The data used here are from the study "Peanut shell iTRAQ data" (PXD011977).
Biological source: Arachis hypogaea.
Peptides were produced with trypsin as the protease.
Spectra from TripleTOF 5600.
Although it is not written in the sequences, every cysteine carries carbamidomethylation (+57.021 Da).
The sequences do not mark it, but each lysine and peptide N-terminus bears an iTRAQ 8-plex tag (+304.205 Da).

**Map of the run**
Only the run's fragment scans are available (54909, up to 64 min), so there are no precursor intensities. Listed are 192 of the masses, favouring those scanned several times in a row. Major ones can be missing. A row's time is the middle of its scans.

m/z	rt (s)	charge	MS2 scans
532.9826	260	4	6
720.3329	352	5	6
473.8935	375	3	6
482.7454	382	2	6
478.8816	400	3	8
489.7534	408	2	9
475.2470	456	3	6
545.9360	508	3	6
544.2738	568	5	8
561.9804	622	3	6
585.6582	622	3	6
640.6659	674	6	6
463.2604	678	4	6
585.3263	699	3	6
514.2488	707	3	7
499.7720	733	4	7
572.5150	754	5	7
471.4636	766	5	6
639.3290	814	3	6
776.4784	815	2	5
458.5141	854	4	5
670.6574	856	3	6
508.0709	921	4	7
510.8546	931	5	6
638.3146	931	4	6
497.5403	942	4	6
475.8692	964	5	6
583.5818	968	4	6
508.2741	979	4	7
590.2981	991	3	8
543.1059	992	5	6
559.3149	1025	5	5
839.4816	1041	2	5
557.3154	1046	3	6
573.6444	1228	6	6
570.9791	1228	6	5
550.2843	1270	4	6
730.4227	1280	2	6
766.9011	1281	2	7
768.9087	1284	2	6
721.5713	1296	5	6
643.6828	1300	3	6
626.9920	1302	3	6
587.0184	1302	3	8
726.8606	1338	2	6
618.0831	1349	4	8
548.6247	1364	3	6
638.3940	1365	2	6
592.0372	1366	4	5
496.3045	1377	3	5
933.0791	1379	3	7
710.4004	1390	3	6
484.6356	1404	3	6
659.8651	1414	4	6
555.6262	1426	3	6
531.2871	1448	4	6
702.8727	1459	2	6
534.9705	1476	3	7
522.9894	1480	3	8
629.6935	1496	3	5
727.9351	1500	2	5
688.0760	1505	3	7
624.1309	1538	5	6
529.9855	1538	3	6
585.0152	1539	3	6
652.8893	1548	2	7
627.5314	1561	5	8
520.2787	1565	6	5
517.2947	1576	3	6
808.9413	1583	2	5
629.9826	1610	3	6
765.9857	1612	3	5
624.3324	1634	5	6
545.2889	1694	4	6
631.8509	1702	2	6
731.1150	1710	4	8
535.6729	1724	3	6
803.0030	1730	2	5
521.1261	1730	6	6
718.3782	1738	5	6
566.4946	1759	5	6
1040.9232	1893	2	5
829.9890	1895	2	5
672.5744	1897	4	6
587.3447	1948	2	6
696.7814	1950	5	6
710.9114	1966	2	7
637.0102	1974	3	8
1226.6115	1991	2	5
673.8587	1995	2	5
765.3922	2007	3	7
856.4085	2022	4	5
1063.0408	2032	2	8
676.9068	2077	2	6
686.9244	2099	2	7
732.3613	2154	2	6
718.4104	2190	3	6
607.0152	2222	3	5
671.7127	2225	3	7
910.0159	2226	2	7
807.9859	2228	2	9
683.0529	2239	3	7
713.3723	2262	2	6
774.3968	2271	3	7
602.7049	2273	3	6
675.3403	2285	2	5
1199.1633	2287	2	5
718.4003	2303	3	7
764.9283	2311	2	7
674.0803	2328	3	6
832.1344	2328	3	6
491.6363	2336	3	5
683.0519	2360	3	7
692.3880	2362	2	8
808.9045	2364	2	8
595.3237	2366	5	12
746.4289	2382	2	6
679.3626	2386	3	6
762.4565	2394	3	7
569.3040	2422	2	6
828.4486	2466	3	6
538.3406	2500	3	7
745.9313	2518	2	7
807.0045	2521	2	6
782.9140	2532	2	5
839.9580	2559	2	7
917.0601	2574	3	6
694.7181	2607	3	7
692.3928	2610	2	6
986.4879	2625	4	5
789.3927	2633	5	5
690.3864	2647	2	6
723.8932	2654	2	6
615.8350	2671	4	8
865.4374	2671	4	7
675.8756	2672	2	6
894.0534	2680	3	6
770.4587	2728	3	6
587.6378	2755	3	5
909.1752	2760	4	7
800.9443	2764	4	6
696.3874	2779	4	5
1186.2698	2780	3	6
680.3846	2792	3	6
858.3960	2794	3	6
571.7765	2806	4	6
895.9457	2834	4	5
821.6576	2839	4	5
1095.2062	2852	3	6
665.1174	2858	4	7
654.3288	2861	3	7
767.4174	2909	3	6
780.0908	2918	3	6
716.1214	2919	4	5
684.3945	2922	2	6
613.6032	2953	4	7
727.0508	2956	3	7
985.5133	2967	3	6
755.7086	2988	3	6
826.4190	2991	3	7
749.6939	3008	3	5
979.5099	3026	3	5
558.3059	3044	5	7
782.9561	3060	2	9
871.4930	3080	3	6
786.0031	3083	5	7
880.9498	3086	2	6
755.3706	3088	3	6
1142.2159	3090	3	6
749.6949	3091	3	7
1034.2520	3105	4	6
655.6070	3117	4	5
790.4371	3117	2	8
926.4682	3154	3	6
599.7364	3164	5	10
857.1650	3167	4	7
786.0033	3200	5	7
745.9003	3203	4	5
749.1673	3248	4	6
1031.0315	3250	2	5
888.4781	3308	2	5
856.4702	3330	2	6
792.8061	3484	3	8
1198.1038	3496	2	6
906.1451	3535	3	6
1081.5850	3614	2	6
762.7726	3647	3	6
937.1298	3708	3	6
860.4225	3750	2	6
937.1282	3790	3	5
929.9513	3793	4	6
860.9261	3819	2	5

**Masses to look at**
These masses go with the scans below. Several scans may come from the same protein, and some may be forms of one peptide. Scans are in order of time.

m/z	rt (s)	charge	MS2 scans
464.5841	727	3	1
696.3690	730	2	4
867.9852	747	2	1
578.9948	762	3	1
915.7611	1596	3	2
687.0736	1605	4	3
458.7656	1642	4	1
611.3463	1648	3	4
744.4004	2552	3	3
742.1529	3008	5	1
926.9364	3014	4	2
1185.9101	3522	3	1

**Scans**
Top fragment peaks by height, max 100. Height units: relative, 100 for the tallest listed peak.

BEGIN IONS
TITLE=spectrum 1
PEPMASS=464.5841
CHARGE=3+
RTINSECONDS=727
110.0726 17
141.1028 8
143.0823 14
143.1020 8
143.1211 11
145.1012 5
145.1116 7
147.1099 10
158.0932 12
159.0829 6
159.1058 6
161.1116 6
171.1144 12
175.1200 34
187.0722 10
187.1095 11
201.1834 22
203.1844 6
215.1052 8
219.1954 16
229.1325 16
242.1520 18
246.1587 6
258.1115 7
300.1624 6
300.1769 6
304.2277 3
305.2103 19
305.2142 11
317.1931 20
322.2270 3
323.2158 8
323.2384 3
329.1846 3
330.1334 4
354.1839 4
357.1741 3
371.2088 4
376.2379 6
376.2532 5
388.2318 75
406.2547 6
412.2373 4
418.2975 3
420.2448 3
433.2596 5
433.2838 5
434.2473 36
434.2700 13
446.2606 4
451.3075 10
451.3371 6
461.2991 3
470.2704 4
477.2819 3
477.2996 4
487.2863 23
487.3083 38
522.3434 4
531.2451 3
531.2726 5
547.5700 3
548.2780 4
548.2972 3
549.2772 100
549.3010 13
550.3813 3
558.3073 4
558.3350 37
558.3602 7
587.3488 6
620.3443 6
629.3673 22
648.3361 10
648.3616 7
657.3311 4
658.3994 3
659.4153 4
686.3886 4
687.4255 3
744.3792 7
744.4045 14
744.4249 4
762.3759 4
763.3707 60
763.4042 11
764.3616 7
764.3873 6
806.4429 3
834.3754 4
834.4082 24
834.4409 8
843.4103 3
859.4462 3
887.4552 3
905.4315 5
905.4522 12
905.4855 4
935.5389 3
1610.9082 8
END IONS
Explained peaks:
y1 +R: 175.1200
y2 +A: 246.1587
y3 +A: 317.1931
y4 +A: 388.2318
y5 +V: 487.3083
y6 +A: 558.3350
y7 +A: 629.3673
y8 +D: 744.4045
b1 +E: 434.2473
b2 +D: 549.2772
b3 +V: 648.3616
b4 +D: 763.3707
b5 +A: 834.4082
b6 +A: 905.4522
y1-NH3: 158.0932
y2-NH3: 229.1325
y3-NH3: 300.1624
y4-NH3: 371.2088
y5-NH3: 470.2704
b2-H2O: 531.2726
b6-H2O: 887.4552
a1: 406.2547
a3: 620.3443
internal AA: 143.0823
internal AV: 171.1144
internal DA: 187.0722
internal AAV: 242.1520
internal VDAA: 357.1741
intact tag: 305.2142
Best candidate: EDVDAAVAAAR (confident)

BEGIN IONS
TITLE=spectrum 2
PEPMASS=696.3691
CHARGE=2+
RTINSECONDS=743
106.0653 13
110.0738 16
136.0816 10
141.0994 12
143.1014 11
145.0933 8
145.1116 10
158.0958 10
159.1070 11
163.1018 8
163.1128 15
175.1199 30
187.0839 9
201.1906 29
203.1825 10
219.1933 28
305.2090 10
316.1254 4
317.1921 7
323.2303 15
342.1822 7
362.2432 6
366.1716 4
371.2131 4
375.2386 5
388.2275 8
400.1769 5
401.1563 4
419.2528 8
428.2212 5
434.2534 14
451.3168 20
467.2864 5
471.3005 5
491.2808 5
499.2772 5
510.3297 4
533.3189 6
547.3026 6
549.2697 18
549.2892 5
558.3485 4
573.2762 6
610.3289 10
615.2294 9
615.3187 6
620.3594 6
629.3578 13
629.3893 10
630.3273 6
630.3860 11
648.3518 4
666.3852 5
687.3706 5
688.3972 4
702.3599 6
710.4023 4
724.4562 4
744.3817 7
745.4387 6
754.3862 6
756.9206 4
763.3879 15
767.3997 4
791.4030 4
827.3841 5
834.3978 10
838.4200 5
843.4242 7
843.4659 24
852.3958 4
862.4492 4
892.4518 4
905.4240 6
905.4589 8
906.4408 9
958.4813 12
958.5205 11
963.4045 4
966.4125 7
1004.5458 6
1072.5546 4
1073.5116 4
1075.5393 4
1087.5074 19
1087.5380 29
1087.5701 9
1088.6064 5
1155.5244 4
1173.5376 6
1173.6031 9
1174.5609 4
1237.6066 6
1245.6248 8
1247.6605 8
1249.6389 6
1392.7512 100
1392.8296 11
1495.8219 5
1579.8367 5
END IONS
The same neutral mass as scan 1, in a different charge state and at about the same time. Recurring here: that scan's b1, b2, b3, b4, b6, y1, y3 and y4.
Explained peaks:
y1 +R: 175.1199
y3 +AA: 317.1921
y4 +A: 388.2275
y9: 843.4659
y10 +D: 958.4813
b1 +E: 434.2534
b2 +D: 549.2892
b3 +V: 648.3518
b4 +D: 763.3879
b6 +AA: 905.4589
b8 +VA: 1075.5393
a3: 620.3594
p-H2O++: 687.3706
intact tag: 305.2090
Best candidate: EDVDAAVAAAR (confident)

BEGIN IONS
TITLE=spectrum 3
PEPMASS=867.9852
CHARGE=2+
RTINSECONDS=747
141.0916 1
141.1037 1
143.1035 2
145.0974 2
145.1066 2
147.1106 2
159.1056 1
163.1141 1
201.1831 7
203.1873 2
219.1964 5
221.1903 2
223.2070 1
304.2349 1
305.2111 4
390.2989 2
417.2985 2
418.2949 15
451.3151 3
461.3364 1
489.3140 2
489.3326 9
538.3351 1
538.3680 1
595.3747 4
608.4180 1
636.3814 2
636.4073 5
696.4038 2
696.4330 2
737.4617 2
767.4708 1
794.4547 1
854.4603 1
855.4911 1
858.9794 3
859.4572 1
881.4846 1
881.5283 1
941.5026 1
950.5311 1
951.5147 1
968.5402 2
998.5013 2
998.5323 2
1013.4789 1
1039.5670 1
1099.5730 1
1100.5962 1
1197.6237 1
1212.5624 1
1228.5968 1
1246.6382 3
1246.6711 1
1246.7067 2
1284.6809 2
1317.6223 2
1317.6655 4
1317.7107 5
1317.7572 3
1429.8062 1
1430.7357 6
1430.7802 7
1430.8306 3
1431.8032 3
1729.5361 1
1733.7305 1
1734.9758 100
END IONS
Explained peaks:
y1 +K: 451.3151
y3 +GS: 595.3747
y4 +T: 696.4330
y5 +A: 767.4708
y7 +SS: 941.5026
y8 +G: 998.5323
y9 +T: 1099.5730
y10 +F: 1246.6711
y11 +A: 1317.7107
b1 +I: 418.2949
b2 +A: 489.3326
b3 +F: 636.4073
b4 +T: 737.4617
b7 +GSS: 968.5402
b8 +A: 1039.5670
b10 +TG: 1197.6237
b11 +S: 1284.6809
b7-H2O: 950.5311
a1: 390.2989
a2: 461.3364
a3: 608.4180
p-H2O++: 858.9794
Best candidate: IAFTGSSATGSK (confident)

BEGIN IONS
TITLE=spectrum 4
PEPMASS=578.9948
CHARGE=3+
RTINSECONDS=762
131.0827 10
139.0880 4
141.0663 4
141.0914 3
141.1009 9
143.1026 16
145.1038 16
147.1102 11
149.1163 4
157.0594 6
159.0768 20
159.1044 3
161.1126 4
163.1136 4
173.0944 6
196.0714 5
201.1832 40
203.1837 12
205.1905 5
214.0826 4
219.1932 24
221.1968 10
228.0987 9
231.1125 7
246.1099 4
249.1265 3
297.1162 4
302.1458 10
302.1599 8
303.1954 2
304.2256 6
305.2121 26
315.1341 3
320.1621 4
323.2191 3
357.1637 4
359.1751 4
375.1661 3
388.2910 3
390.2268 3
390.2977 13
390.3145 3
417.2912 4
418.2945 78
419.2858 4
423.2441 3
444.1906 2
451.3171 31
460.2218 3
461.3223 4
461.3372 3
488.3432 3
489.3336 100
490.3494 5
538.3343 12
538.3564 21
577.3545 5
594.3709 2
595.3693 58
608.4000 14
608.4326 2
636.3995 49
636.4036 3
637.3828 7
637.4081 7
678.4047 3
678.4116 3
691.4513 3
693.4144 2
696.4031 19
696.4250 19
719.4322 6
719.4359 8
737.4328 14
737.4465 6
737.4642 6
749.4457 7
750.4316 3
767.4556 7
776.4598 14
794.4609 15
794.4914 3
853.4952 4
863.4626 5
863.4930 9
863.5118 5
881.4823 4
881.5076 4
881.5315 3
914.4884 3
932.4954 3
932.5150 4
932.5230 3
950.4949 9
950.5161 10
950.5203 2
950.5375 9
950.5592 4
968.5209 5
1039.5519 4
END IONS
Same neutral mass as scan 3, at another charge and at about the same time. The peaks in common include scan 3's b3, b4, b7, b8, y1, y3, y4 and y5.
Explained peaks:
y1 +K: 451.3171
y2 +S: 538.3564
y3 +G: 595.3693
y4 +T: 696.4250
y5 +A: 767.4556
b1 +I: 418.2945
b2 +A: 489.3336
b3 +F: 636.4036
b4 +T: 737.4465
b5 +G: 794.4609
b6 +S: 881.5076
b7 +S: 968.5209
b8 +A: 1039.5519
y3-H2O: 577.3545
y4-H2O: 678.4116
y5-H2O: 749.4457
y5-NH3: 750.4316
b4-H2O: 719.4359
b5-H2O: 776.4598
b6-H2O: 863.4930
b7-H2O: 950.5203
a1: 390.2977
a2: 461.3372
a3: 608.4000
internal TG-CO: 131.0827
internal TG-H2O: 141.0663
internal TG: 159.0768
internal TGS-H2O: 228.0987
internal TGS: 246.1099
internal AFT: 320.1621
intact tag: 305.2121
Best candidate: IAFTGSSATGSK (confident)

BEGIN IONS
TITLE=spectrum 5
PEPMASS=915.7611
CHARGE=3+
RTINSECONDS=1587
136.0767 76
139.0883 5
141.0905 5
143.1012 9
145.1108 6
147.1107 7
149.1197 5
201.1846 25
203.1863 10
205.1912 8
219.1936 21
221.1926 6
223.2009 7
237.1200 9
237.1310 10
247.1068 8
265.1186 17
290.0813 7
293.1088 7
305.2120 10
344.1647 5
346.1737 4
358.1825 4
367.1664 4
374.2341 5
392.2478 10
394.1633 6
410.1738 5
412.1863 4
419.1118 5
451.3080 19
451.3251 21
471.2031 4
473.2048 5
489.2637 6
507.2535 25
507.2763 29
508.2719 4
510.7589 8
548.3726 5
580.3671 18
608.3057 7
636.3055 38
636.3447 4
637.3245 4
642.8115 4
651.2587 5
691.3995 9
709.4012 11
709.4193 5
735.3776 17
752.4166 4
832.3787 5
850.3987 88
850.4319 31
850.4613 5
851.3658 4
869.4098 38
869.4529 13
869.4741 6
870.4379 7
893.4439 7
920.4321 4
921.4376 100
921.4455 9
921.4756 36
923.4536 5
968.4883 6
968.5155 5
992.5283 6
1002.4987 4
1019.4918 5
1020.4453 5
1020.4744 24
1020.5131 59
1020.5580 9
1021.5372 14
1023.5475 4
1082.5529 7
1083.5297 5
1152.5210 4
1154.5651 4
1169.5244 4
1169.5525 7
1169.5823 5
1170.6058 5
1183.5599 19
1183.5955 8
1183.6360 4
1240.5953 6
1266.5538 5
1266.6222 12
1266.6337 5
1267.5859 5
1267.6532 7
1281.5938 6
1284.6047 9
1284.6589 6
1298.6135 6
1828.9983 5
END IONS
Explained peaks:
y1 +K: 451.3251
y2 +E: 580.3671
y3 +E: 709.4012
y5 +VC: 968.5155
y6 +N: 1082.5529
y7 +S: 1169.5823
y8 +E: 1298.6135
b1 +S: 392.2478
b2 +D: 507.2763
b3 +E: 636.3055
b4 +V: 735.3776
b5 +D: 850.3987
b6 +A: 921.4455
b7 +V: 1020.5131
b8 +Y: 1183.5955
b9 +T: 1284.6047
y3-H2O: 691.3995
y8-NH3: 1281.5938
b2-H2O: 489.2637
b7-H2O: 1002.4987
b9-H2O: 1266.6222
a7: 992.5283
internal TYE: 394.1633
imm. Y: 136.0767
intact tag: 305.2120
Best candidate: SDEVDAVYTYESNVCEEK (confident)

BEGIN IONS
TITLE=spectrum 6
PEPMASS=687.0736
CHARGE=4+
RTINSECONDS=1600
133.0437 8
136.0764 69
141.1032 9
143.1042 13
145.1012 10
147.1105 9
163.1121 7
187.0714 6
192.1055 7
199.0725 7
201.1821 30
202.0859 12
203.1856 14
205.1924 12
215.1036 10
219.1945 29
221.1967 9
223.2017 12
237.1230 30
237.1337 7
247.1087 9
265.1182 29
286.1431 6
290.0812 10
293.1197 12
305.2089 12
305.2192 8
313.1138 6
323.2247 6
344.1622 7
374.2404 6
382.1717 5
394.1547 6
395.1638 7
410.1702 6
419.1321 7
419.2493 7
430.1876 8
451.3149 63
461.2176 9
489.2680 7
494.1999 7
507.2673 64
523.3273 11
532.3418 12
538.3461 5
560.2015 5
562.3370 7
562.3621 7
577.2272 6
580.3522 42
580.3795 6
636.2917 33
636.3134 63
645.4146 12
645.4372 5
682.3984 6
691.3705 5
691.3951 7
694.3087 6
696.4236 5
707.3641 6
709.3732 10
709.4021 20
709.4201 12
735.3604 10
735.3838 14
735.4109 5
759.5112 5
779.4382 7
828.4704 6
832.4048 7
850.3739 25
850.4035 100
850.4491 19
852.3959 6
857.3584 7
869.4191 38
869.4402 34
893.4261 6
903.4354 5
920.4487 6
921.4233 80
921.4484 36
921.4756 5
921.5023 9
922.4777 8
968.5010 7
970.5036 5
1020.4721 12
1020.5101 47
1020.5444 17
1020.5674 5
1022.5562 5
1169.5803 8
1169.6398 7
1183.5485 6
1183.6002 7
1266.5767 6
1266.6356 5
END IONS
The same neutral mass as scan 5, in a different charge state and at about the same time. The peaks in common include scan 5's b5, b6, b7, b8, y1, y3, y5 and y7.
Explained peaks:
y1 +K: 451.3149
y2 +E: 580.3522
y3 +E: 709.4021
y4 +C: 869.4402
y5 +V: 968.5010
y7 +SN: 1169.5803
b2 +SD: 507.2673
b3 +E: 636.3134
b4 +V: 735.3838
b5 +D: 850.4035
b6 +A: 921.4484
b7 +V: 1020.5101
b8 +Y: 1183.6002
y3-H2O: 691.3951
y4-NH3: 852.3959
b2-H2O: 489.2680
b5-H2O: 832.4048
b6-H2O: 903.4354
b9-H2O: 1266.6356
internal DA: 187.0714
internal VD: 215.1036
internal YT-CO: 237.1230
internal YT-H2O: 247.1087
internal YT: 265.1182
internal CE: 290.0812
imm. C(cam): 133.0437
imm. Y: 136.0764
Best candidate: SDEVDAVYTYESNVCEEK (confident)

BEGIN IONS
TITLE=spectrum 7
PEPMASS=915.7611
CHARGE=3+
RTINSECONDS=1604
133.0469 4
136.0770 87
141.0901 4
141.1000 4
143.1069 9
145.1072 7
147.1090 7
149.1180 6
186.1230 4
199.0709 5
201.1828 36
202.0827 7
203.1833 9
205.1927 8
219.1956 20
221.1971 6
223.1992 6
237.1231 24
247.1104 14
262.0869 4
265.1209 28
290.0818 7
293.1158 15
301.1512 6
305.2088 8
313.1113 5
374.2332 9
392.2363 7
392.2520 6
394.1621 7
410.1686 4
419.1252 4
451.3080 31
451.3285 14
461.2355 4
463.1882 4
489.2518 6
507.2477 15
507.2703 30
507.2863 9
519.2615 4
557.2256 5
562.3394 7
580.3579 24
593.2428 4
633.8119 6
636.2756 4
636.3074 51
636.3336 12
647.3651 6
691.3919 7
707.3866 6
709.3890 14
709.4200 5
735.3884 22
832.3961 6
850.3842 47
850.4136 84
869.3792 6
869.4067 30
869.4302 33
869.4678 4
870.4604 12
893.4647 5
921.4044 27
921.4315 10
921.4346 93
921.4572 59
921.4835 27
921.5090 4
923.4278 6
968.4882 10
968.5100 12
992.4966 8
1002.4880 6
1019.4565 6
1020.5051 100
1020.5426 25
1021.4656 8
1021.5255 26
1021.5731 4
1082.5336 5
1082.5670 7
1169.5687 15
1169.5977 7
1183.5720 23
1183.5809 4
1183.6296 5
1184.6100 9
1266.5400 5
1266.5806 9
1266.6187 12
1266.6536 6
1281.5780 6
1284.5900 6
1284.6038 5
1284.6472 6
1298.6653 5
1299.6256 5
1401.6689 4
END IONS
The same precursor as scan 5 and at about the same time. Recurring here: that scan's b5, b6, b7, b8, y2, y5, y6 and y7.
Explained peaks:
y2 +EK: 580.3579
y4 +CE: 869.4302
y5 +V: 968.5100
y6 +N: 1082.5336
y7 +S: 1169.5687
b1 +S: 392.2520
b2 +D: 507.2703
b3 +E: 636.3074
b4 +V: 735.3884
b5 +D: 850.4136
b6 +A: 921.4572
b7 +V: 1020.5051
b8 +Y: 1183.5809
b9 +T: 1284.6472
y2-H2O: 562.3394
y3-H2O: 691.3919
y8-NH3: 1281.5780
b2-H2O: 489.2518
b5-H2O: 832.3961
b7-H2O: 1002.4880
b9-H2O: 1266.6187
a4: 707.3866
internal SN: 202.0827
internal CE-CO: 262.0869
internal CE: 290.0818
internal YE: 293.1158
internal SNV: 301.1512
internal TYE: 394.1621
internal CEE: 419.1252
internal YTYE: 557.2256
imm. Y: 136.0770
Best candidate: SDEVDAVYTYESNVCEEK (confident)

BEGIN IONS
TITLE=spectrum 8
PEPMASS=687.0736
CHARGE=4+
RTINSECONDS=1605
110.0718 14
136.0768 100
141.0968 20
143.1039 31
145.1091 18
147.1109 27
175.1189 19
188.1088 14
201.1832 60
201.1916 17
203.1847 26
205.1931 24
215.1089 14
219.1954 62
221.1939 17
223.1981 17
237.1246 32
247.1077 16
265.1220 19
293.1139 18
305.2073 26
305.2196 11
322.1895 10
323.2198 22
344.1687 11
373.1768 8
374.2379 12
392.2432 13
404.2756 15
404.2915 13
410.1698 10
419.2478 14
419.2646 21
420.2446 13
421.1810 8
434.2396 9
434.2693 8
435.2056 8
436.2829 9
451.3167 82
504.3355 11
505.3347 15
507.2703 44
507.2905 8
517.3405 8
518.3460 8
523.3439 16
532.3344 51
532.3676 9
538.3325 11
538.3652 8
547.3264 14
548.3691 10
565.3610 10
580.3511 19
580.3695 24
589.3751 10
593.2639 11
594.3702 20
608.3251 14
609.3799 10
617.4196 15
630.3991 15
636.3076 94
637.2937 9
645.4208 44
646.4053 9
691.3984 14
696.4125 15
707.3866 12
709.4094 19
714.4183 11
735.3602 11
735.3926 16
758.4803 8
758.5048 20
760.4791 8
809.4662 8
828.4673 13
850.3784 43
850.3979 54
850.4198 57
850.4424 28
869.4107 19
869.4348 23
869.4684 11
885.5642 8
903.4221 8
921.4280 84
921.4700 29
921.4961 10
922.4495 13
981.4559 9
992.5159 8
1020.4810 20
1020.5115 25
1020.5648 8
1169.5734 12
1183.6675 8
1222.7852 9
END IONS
Same precursor as scan 6 and at about the same time. The peaks in common include that scan's b3, b4, b5, b7, y1, y3, y4 and y7.
Explained peaks:
y1 +K: 451.3167
y2 +E: 580.3695
y3 +E: 709.4094
y4 +C: 869.4348
y7 +SNV: 1169.5734
b1 +S: 392.2432
b2 +D: 507.2703
b3 +E: 636.3076
b4 +V: 735.3926
b5 +D: 850.4198
b7 +AV: 1020.5115
y3-H2O: 691.3984
b6-H2O: 903.4221
a3: 608.3251
a4: 707.3866
a7: 992.5159
imm. Y: 136.0768
Best candidate: SDEVDAVYTYESNVCEEK (confident)

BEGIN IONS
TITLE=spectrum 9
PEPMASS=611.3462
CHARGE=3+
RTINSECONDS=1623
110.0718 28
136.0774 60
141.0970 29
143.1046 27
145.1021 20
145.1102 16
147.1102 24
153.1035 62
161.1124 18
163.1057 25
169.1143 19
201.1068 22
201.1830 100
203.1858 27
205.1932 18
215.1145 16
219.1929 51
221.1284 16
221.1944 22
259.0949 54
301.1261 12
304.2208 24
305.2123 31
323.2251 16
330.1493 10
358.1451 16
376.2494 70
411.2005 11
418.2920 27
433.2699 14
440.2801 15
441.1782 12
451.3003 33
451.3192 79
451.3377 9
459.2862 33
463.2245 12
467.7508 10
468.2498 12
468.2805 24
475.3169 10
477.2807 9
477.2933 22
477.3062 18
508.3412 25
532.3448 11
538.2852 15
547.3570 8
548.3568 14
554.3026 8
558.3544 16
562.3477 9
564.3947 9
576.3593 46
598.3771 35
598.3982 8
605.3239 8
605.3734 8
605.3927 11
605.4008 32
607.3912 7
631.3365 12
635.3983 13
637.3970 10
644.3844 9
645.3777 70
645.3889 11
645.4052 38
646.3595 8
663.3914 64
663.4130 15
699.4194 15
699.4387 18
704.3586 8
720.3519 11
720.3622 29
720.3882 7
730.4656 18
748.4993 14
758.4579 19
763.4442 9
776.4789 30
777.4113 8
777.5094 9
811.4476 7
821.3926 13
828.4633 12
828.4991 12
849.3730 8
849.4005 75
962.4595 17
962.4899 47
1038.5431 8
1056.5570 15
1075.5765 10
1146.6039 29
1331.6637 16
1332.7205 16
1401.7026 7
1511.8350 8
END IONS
Explained peaks:
y1 +K: 451.3192
y2 +F: 598.3771
y3 +T: 699.4387
y4 +E: 828.4633
y6 +PM: 1056.5570
b1 +A: 376.2494
b2 +T: 477.2933
b3 +V: 576.3593
b4 +S: 663.3914
b5 +L: 776.4789
y4-NH3: 811.4476
y6-H2O: 1038.5431
y10-NH3++: 720.3882
b2-H2O: 459.2862
b3-H2O: 558.3544
b4-H2O: 645.3889
b5-H2O: 758.4579
a3: 548.3568
a4: 635.3983
intact tag: 305.2123
Best candidate: ATVSLPMETFK (confident)

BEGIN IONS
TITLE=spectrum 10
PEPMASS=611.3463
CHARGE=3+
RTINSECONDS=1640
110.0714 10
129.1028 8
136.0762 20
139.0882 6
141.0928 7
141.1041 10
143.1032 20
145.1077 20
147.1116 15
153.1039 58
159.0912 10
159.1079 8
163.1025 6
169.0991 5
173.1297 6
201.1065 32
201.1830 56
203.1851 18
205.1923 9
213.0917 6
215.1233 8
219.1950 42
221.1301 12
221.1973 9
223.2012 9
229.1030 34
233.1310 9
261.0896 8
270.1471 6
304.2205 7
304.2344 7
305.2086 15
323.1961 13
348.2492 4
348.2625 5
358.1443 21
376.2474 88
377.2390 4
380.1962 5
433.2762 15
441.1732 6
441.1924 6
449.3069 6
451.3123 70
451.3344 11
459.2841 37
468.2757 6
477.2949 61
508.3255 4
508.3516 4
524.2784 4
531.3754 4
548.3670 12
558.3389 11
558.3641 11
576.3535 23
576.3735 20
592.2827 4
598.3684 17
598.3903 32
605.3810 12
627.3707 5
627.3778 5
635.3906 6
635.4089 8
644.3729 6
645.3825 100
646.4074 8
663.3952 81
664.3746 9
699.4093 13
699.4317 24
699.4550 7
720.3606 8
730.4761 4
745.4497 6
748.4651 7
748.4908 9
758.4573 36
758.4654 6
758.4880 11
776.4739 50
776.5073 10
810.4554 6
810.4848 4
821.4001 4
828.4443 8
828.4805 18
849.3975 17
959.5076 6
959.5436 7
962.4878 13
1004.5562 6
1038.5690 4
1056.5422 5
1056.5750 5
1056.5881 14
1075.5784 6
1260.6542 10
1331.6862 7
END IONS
Same precursor as scan 9 and at about the same time. The peaks in common include that scan's b3, b4, b5, y1, y2, y3, y4 and y6.
Explained peaks:
y1 +K: 451.3123
y2 +F: 598.3903
y3 +T: 699.4317
y4 +E: 828.4805
y5 +M: 959.5076
y6 +P: 1056.5750
b1 +A: 376.2474
b2 +T: 477.2949
b3 +V: 576.3735
b4 +S: 663.3952
b5 +L: 776.4739
b7 +PM: 1004.5562
y4-H2O: 810.4554
y6-H2O: 1038.5690
b2-H2O: 459.2841
b3-H2O: 558.3641
b4-H2O: 645.3825
b5-H2O: 758.4654
a1: 348.2492
a2: 449.3069
a3: 548.3670
internal ME: 261.0896
internal PME: 358.1443
intact tag: 305.2086
Best candidate: ATVSLPMETFK (confident)

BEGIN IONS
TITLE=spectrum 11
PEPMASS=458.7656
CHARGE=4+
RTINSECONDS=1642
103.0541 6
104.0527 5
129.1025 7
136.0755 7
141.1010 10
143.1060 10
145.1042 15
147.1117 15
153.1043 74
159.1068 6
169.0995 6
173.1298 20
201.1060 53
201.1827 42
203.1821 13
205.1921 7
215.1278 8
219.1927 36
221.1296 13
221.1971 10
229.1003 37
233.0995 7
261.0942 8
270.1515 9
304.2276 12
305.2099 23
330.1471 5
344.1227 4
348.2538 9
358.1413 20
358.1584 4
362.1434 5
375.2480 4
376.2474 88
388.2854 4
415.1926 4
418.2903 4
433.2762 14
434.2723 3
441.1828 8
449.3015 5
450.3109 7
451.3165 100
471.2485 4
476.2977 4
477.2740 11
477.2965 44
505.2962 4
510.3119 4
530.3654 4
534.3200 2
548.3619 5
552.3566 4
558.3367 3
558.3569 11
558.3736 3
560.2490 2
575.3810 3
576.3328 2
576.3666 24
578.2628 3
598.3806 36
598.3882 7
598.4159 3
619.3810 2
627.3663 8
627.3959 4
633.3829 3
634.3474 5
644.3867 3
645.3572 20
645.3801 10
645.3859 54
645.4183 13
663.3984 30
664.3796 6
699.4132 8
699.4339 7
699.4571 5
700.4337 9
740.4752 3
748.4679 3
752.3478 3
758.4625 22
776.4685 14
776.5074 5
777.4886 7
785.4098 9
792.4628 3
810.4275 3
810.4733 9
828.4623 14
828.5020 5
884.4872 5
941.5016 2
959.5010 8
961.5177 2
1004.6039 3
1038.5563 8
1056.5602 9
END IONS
Same neutral mass as scan 10, in a different charge state and at about the same time. Recurring here: that scan's b4, b5, y1, y2, y3, y4, y5 and y6.
Explained peaks:
y1 +K: 451.3165
y2 +F: 598.3882
y3 +T: 699.4339
y4 +E: 828.4623
y5 +M: 959.5010
y6 +P: 1056.5602
b1 +A: 376.2474
b2 +T: 477.2965
b3 +V: 576.3666
b4 +S: 663.3984
b5 +L: 776.4685
y4-H2O: 810.4733
y5-H2O: 941.5016
y5-H2O++: 471.2485
y6-H2O: 1038.5563
y7-H2O++: 576.3328
b3-H2O: 558.3569
b4-H2O: 645.3859
b5-H2O: 758.4625
a1: 348.2538
a2: 449.3015
a3: 548.3619
internal PME: 358.1413
imm. M: 104.0527
intact tag: 305.2099
Best candidate: ATVSLPMETFK (fairly confident)

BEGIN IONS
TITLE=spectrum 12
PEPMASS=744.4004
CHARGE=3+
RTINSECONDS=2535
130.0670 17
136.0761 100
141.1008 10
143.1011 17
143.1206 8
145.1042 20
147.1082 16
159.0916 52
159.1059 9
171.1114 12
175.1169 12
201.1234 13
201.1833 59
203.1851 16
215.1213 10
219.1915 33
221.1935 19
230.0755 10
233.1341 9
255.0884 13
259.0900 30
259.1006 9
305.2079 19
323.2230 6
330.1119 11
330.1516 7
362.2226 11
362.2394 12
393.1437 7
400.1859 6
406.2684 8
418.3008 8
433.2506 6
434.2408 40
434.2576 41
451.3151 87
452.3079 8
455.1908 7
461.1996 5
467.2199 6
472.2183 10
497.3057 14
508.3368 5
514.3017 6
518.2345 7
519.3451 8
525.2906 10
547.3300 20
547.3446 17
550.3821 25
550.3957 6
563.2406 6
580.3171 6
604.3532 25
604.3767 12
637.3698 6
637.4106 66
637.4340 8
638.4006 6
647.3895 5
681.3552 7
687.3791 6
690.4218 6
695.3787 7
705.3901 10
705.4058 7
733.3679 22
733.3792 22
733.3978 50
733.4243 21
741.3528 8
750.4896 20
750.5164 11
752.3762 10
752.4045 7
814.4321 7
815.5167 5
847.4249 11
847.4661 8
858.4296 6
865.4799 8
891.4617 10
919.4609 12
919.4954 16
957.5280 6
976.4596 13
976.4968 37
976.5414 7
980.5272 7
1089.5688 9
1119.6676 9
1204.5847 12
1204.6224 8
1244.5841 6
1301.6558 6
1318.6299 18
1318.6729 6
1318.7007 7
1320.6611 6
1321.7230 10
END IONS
Explained peaks:
y1 +K: 451.3151
y2 +V: 550.3821
y3 +S: 637.4106
y4 +L: 750.4896
y6++ +NY: 514.3017
y11++: 814.4321
b1 +E: 434.2576
b2 +L: 547.3446
b3 +G: 604.3532
b4 +E: 733.3978
b5 +W: 919.4954
b6 +G: 976.4968
b7 +L: 1089.5688
b8 +D: 1204.6224
b9 +N: 1318.6729
b9-NH3: 1301.6558
a1: 406.2684
a2: 519.3451
a4: 705.4058
internal WGLD: 472.2183
imm. Y: 136.0761
imm. W: 159.0916
intact tag: 305.2079
Best candidate: ELGEWGLDNYLSVK (confident)

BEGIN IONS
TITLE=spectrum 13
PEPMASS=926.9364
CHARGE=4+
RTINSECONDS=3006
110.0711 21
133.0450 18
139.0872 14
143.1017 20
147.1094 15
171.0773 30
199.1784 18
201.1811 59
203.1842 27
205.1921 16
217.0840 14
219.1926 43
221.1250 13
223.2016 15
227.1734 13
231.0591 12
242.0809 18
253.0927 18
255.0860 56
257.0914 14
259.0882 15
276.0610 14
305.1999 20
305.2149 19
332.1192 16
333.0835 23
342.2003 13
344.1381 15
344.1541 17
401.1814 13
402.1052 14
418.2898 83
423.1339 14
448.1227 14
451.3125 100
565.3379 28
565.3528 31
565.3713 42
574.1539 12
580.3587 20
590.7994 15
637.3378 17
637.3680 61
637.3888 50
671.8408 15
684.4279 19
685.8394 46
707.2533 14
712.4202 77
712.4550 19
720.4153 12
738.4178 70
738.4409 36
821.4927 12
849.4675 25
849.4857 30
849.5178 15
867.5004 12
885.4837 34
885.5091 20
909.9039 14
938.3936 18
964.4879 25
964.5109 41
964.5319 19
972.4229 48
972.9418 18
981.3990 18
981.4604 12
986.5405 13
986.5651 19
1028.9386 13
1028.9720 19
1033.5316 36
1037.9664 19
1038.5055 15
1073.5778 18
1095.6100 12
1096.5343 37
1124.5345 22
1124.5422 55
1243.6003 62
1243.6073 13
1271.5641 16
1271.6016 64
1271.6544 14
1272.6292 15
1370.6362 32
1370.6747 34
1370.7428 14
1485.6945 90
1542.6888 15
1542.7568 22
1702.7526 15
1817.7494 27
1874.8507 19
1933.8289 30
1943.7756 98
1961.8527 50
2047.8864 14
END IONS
Explained peaks:
y1 +K: 451.3125
y2 +E: 580.3587
y3 +G: 637.3888
y4 +T: 738.4409
y5 +F: 885.5091
y6 +T: 986.5405
y7 +S: 1073.5778
b1 +L: 418.2898
b2 +F: 565.3713
b3 +F: 712.4202
b4 +H: 849.4857
b5 +D: 964.5109
b6 +C: 1124.5422
b7 +F: 1271.6016
b8 +V: 1370.6747
b8++: 685.8394
b9 +N(deam): 1485.6945
b10 +G: 1542.7568
b11 +C: 1702.7526
b12 +D: 1817.7494
b13 +G: 1874.8507
b14 +S: 1961.8527
b15++ +I: 1037.9664
y4-H2O: 720.4153
y5-H2O: 867.5004
y9-H2O: 1271.6544
y9-NH3: 1272.6292
b14-H2O++: 972.4229
b15-H2O++: 1028.9720
a3: 684.4279
a4: 821.4927
a14: 1933.8289
internal IL-CO: 199.1784
internal IL: 227.1734
internal DD: 231.0591
internal HD: 253.0927
internal DC: 276.0610
internal N(deam)GC: 333.0835
internal LLD: 342.2003
internal DCF: 423.1339
imm. H: 110.0711
Best candidate: LFFHDCFVN(deam)GCDGSILLDDTSTFTGEK (fairly confident)

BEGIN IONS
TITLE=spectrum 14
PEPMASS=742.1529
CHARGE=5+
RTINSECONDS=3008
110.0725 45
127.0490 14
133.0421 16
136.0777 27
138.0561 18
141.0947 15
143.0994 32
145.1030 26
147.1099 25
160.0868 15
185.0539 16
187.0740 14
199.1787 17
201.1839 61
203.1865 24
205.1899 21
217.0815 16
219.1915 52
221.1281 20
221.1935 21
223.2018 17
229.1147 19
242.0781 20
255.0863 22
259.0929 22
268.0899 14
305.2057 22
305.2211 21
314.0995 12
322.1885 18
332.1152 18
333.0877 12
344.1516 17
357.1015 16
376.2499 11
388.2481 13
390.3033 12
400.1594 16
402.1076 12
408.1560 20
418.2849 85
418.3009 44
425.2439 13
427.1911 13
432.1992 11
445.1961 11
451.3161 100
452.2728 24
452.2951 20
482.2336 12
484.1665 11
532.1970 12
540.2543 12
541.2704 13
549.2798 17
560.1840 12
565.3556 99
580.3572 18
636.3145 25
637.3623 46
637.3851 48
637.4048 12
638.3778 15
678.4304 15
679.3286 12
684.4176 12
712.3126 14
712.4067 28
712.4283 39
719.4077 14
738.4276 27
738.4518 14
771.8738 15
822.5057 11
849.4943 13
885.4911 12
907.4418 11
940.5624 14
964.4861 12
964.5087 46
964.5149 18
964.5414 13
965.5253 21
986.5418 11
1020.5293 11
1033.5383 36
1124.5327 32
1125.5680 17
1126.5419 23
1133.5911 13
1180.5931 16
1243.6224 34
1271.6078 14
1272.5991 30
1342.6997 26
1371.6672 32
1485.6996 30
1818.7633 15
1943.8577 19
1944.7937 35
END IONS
Explained peaks:
y1 +K: 451.3161
y2 +E: 580.3572
y3 +G: 637.3851
y4 +T: 738.4276
y5 +F: 885.4911
y6 +T: 986.5418
b1 +L: 418.3009
b2 +F: 565.3556
b3 +F: 712.4283
b4 +H: 849.4943
b4++: 425.2439
b5 +D: 964.5149
b6 +C: 1124.5327
b7 +F: 1271.6078
b7++: 636.3145
b9 +VN(deam): 1485.6996
b10++ +G: 771.8738
b14-H2O: 1943.8577
b14-NH3: 1944.7937
a1: 390.3033
a7: 1243.6224
internal N(deam)GC: 333.0877
internal FHD: 400.1594
internal FFH: 432.1992
imm. H: 110.0725
imm. C(cam): 133.0421
b5 iso1: 965.5253
Best candidate: LFFHDCFVN(deam)GCDGSILLDDTSTFTGEK via the M+2 peak (fairly confident)

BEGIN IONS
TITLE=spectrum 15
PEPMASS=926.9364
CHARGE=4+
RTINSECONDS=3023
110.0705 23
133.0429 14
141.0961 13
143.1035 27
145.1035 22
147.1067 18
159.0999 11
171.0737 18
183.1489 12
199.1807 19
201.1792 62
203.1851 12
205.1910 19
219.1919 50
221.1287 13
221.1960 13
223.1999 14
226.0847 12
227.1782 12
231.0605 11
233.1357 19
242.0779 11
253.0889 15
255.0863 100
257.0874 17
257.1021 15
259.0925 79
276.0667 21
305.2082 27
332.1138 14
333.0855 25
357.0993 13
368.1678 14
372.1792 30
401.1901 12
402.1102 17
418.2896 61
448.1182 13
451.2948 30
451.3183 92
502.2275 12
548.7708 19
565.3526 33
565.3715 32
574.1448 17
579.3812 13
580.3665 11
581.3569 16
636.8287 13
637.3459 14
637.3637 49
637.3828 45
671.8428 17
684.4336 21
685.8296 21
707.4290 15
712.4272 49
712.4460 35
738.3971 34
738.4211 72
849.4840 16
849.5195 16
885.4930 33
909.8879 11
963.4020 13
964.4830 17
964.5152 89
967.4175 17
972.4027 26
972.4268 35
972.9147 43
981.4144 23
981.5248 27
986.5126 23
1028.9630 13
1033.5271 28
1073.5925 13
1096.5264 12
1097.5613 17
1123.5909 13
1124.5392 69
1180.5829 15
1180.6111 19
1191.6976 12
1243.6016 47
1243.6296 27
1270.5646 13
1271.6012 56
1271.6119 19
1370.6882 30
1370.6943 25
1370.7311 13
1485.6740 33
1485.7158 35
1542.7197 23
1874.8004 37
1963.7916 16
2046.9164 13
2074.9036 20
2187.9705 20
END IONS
The same precursor as scan 13 and at about the same time. Shared peaks include that scan's b8, b8++, b9, y1, y2, y3, y5 and y7.
Explained peaks:
y1 +K: 451.3183
y2 +E: 580.3665
y3 +G: 637.3828
y4 +T: 738.4211
y5 +F: 885.4930
y7 +ST: 1073.5925
b1 +L: 418.2896
b2 +F: 565.3715
b3 +F: 712.4272
b4 +H: 849.4840
b5 +D: 964.5152
b6 +C: 1124.5392
b7 +F: 1271.6119
b8 +V: 1370.6882
b8++: 685.8296
b9 +N(deam): 1485.7158
b10 +G: 1542.7197
b13 +CDG: 1874.8004
b14++ +S: 981.4144
b15 +I: 2074.9036
b16 +L: 2187.9705
y9-NH3++: 636.8287
b14-H2O++: 972.4268
b14-NH3++: 972.9147
b15-H2O++: 1028.9630
a3: 684.4336
a15: 2046.9164
internal N(deam)GC: 333.0855
imm. H: 110.0705
imm. C(cam): 133.0429
intact tag: 305.2082
Best candidate: LFFHDCFVN(deam)GCDGSILLDDTSTFTGEK (fairly confident)

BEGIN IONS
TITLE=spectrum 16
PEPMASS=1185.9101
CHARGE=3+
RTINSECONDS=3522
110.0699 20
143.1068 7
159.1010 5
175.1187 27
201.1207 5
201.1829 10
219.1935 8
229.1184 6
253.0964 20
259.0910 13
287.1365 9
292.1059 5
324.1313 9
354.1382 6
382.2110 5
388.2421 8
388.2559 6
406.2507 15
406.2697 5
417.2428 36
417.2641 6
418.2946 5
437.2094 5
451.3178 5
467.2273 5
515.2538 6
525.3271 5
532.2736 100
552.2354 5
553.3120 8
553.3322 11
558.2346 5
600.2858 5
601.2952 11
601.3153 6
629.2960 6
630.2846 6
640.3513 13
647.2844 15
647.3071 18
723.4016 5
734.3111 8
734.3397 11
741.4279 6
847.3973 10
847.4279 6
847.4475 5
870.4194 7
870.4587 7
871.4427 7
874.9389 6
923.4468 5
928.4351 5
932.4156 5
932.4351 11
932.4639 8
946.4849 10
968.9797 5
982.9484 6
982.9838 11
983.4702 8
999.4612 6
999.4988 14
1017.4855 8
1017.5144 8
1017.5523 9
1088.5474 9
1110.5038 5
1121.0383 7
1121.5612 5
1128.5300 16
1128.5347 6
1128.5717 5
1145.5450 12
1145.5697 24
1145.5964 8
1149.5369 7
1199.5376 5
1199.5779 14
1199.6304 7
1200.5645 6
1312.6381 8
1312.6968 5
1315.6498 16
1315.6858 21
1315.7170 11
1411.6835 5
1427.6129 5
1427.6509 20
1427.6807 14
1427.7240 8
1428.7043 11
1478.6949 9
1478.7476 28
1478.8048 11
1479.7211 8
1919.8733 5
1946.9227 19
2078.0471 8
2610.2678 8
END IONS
Explained peaks:
y1 +R: 175.1187
y3 +LE: 417.2428
y4 +D: 532.2736
y5 +N(deam): 647.3071
y6 +S: 734.3397
y7 +I: 847.4279
y8 +V: 946.4849
y9 +A: 1017.5144
y10 +A: 1088.5474
y11 +G: 1145.5697
y13 +GL: 1315.6858
y14 +Y: 1478.7476
b2 +TF: 553.3322
b3 +S: 640.3513
b5 +TE: 870.4587
b6 +E: 999.4988
b7 +E: 1128.5347
b8 +A: 1199.5779
b9 +L: 1312.6381
b10 +D: 1427.6807
b13++ +LAH: 874.9389
b14++ +D: 932.4351
b15++ +T: 982.9838
b16 +I: 2078.0471
b17++ +Y: 1121.0383
b18++ +G: 1149.5369
b22: 2610.2678
y2-NH3: 287.1365
y4-NH3: 515.2538
y5-H2O: 629.2960
y5-NH3: 630.2846
b4-H2O: 723.4016
b7-H2O: 1110.5038
b14-H2O++: 923.4468
b15-H2O: 1946.9227
a2: 525.3271
internal LD: 229.1184
internal EE: 259.0910
internal AHD: 324.1313
internal HDT: 354.1382
internal HDTI: 467.2273
imm. H: 110.0699
Best candidate: TFSTEEEALDLAHDTIYGLGAAVISN(deam)DLER (confident)

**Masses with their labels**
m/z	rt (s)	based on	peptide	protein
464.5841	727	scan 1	EDVDAAVAAAR	aminobutyraldehyde dehydrogenase (A0A445EPG6)
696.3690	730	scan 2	EDVDAAVAAAR	aminobutyraldehyde dehydrogenase (A0A445EPG6)
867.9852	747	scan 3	IAFTGSSATGSK	aminobutyraldehyde dehydrogenase (A0A445EPG6)
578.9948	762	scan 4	IAFTGSSATGSK	aminobutyraldehyde dehydrogenase (A0A445EPG6)
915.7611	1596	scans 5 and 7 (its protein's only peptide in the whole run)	SDEVDAVYTYESNVCEEK	MD-2-related lipid-recognition domain-containing protein (A0A444YE32) (rests on one peptide)
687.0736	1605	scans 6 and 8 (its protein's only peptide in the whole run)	SDEVDAVYTYESNVCEEK	MD-2-related lipid-recognition domain-containing protein (A0A444YE32) (rests on one peptide)
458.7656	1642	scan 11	ATVSLPMETFK	aminobutyraldehyde dehydrogenase (A0A445EPG6)
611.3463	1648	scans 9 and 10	ATVSLPMETFK	aminobutyraldehyde dehydrogenase (A0A445EPG6)
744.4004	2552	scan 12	ELGEWGLDNYLSVK	aminobutyraldehyde dehydrogenase (A0A445EPG6)
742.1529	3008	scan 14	LFFHDCFVN(deam)GCDGSILLDDTSTFTGEK via the M+2 peak	Peroxidase (A0A445BYE3)
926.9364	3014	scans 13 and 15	LFFHDCFVN(deam)GCDGSILLDDTSTFTGEK	Peroxidase (A0A445BYE3)
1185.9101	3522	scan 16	TFSTEEEALDLAHDTIYGLGAAVISN(deam)DLER	aminobutyraldehyde dehydrogenase (A0A445EPG6)

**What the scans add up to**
- Scans 1, 2, 3, 4, 9, 10, 11, 12 and 16: 5 peptides of aminobutyraldehyde dehydrogenase (Ahy_A01g001790, A0A445EPG6). These scans cover residues 45-55, 134-144, 234-245, 403-432 and 470-483 of its 503 residues.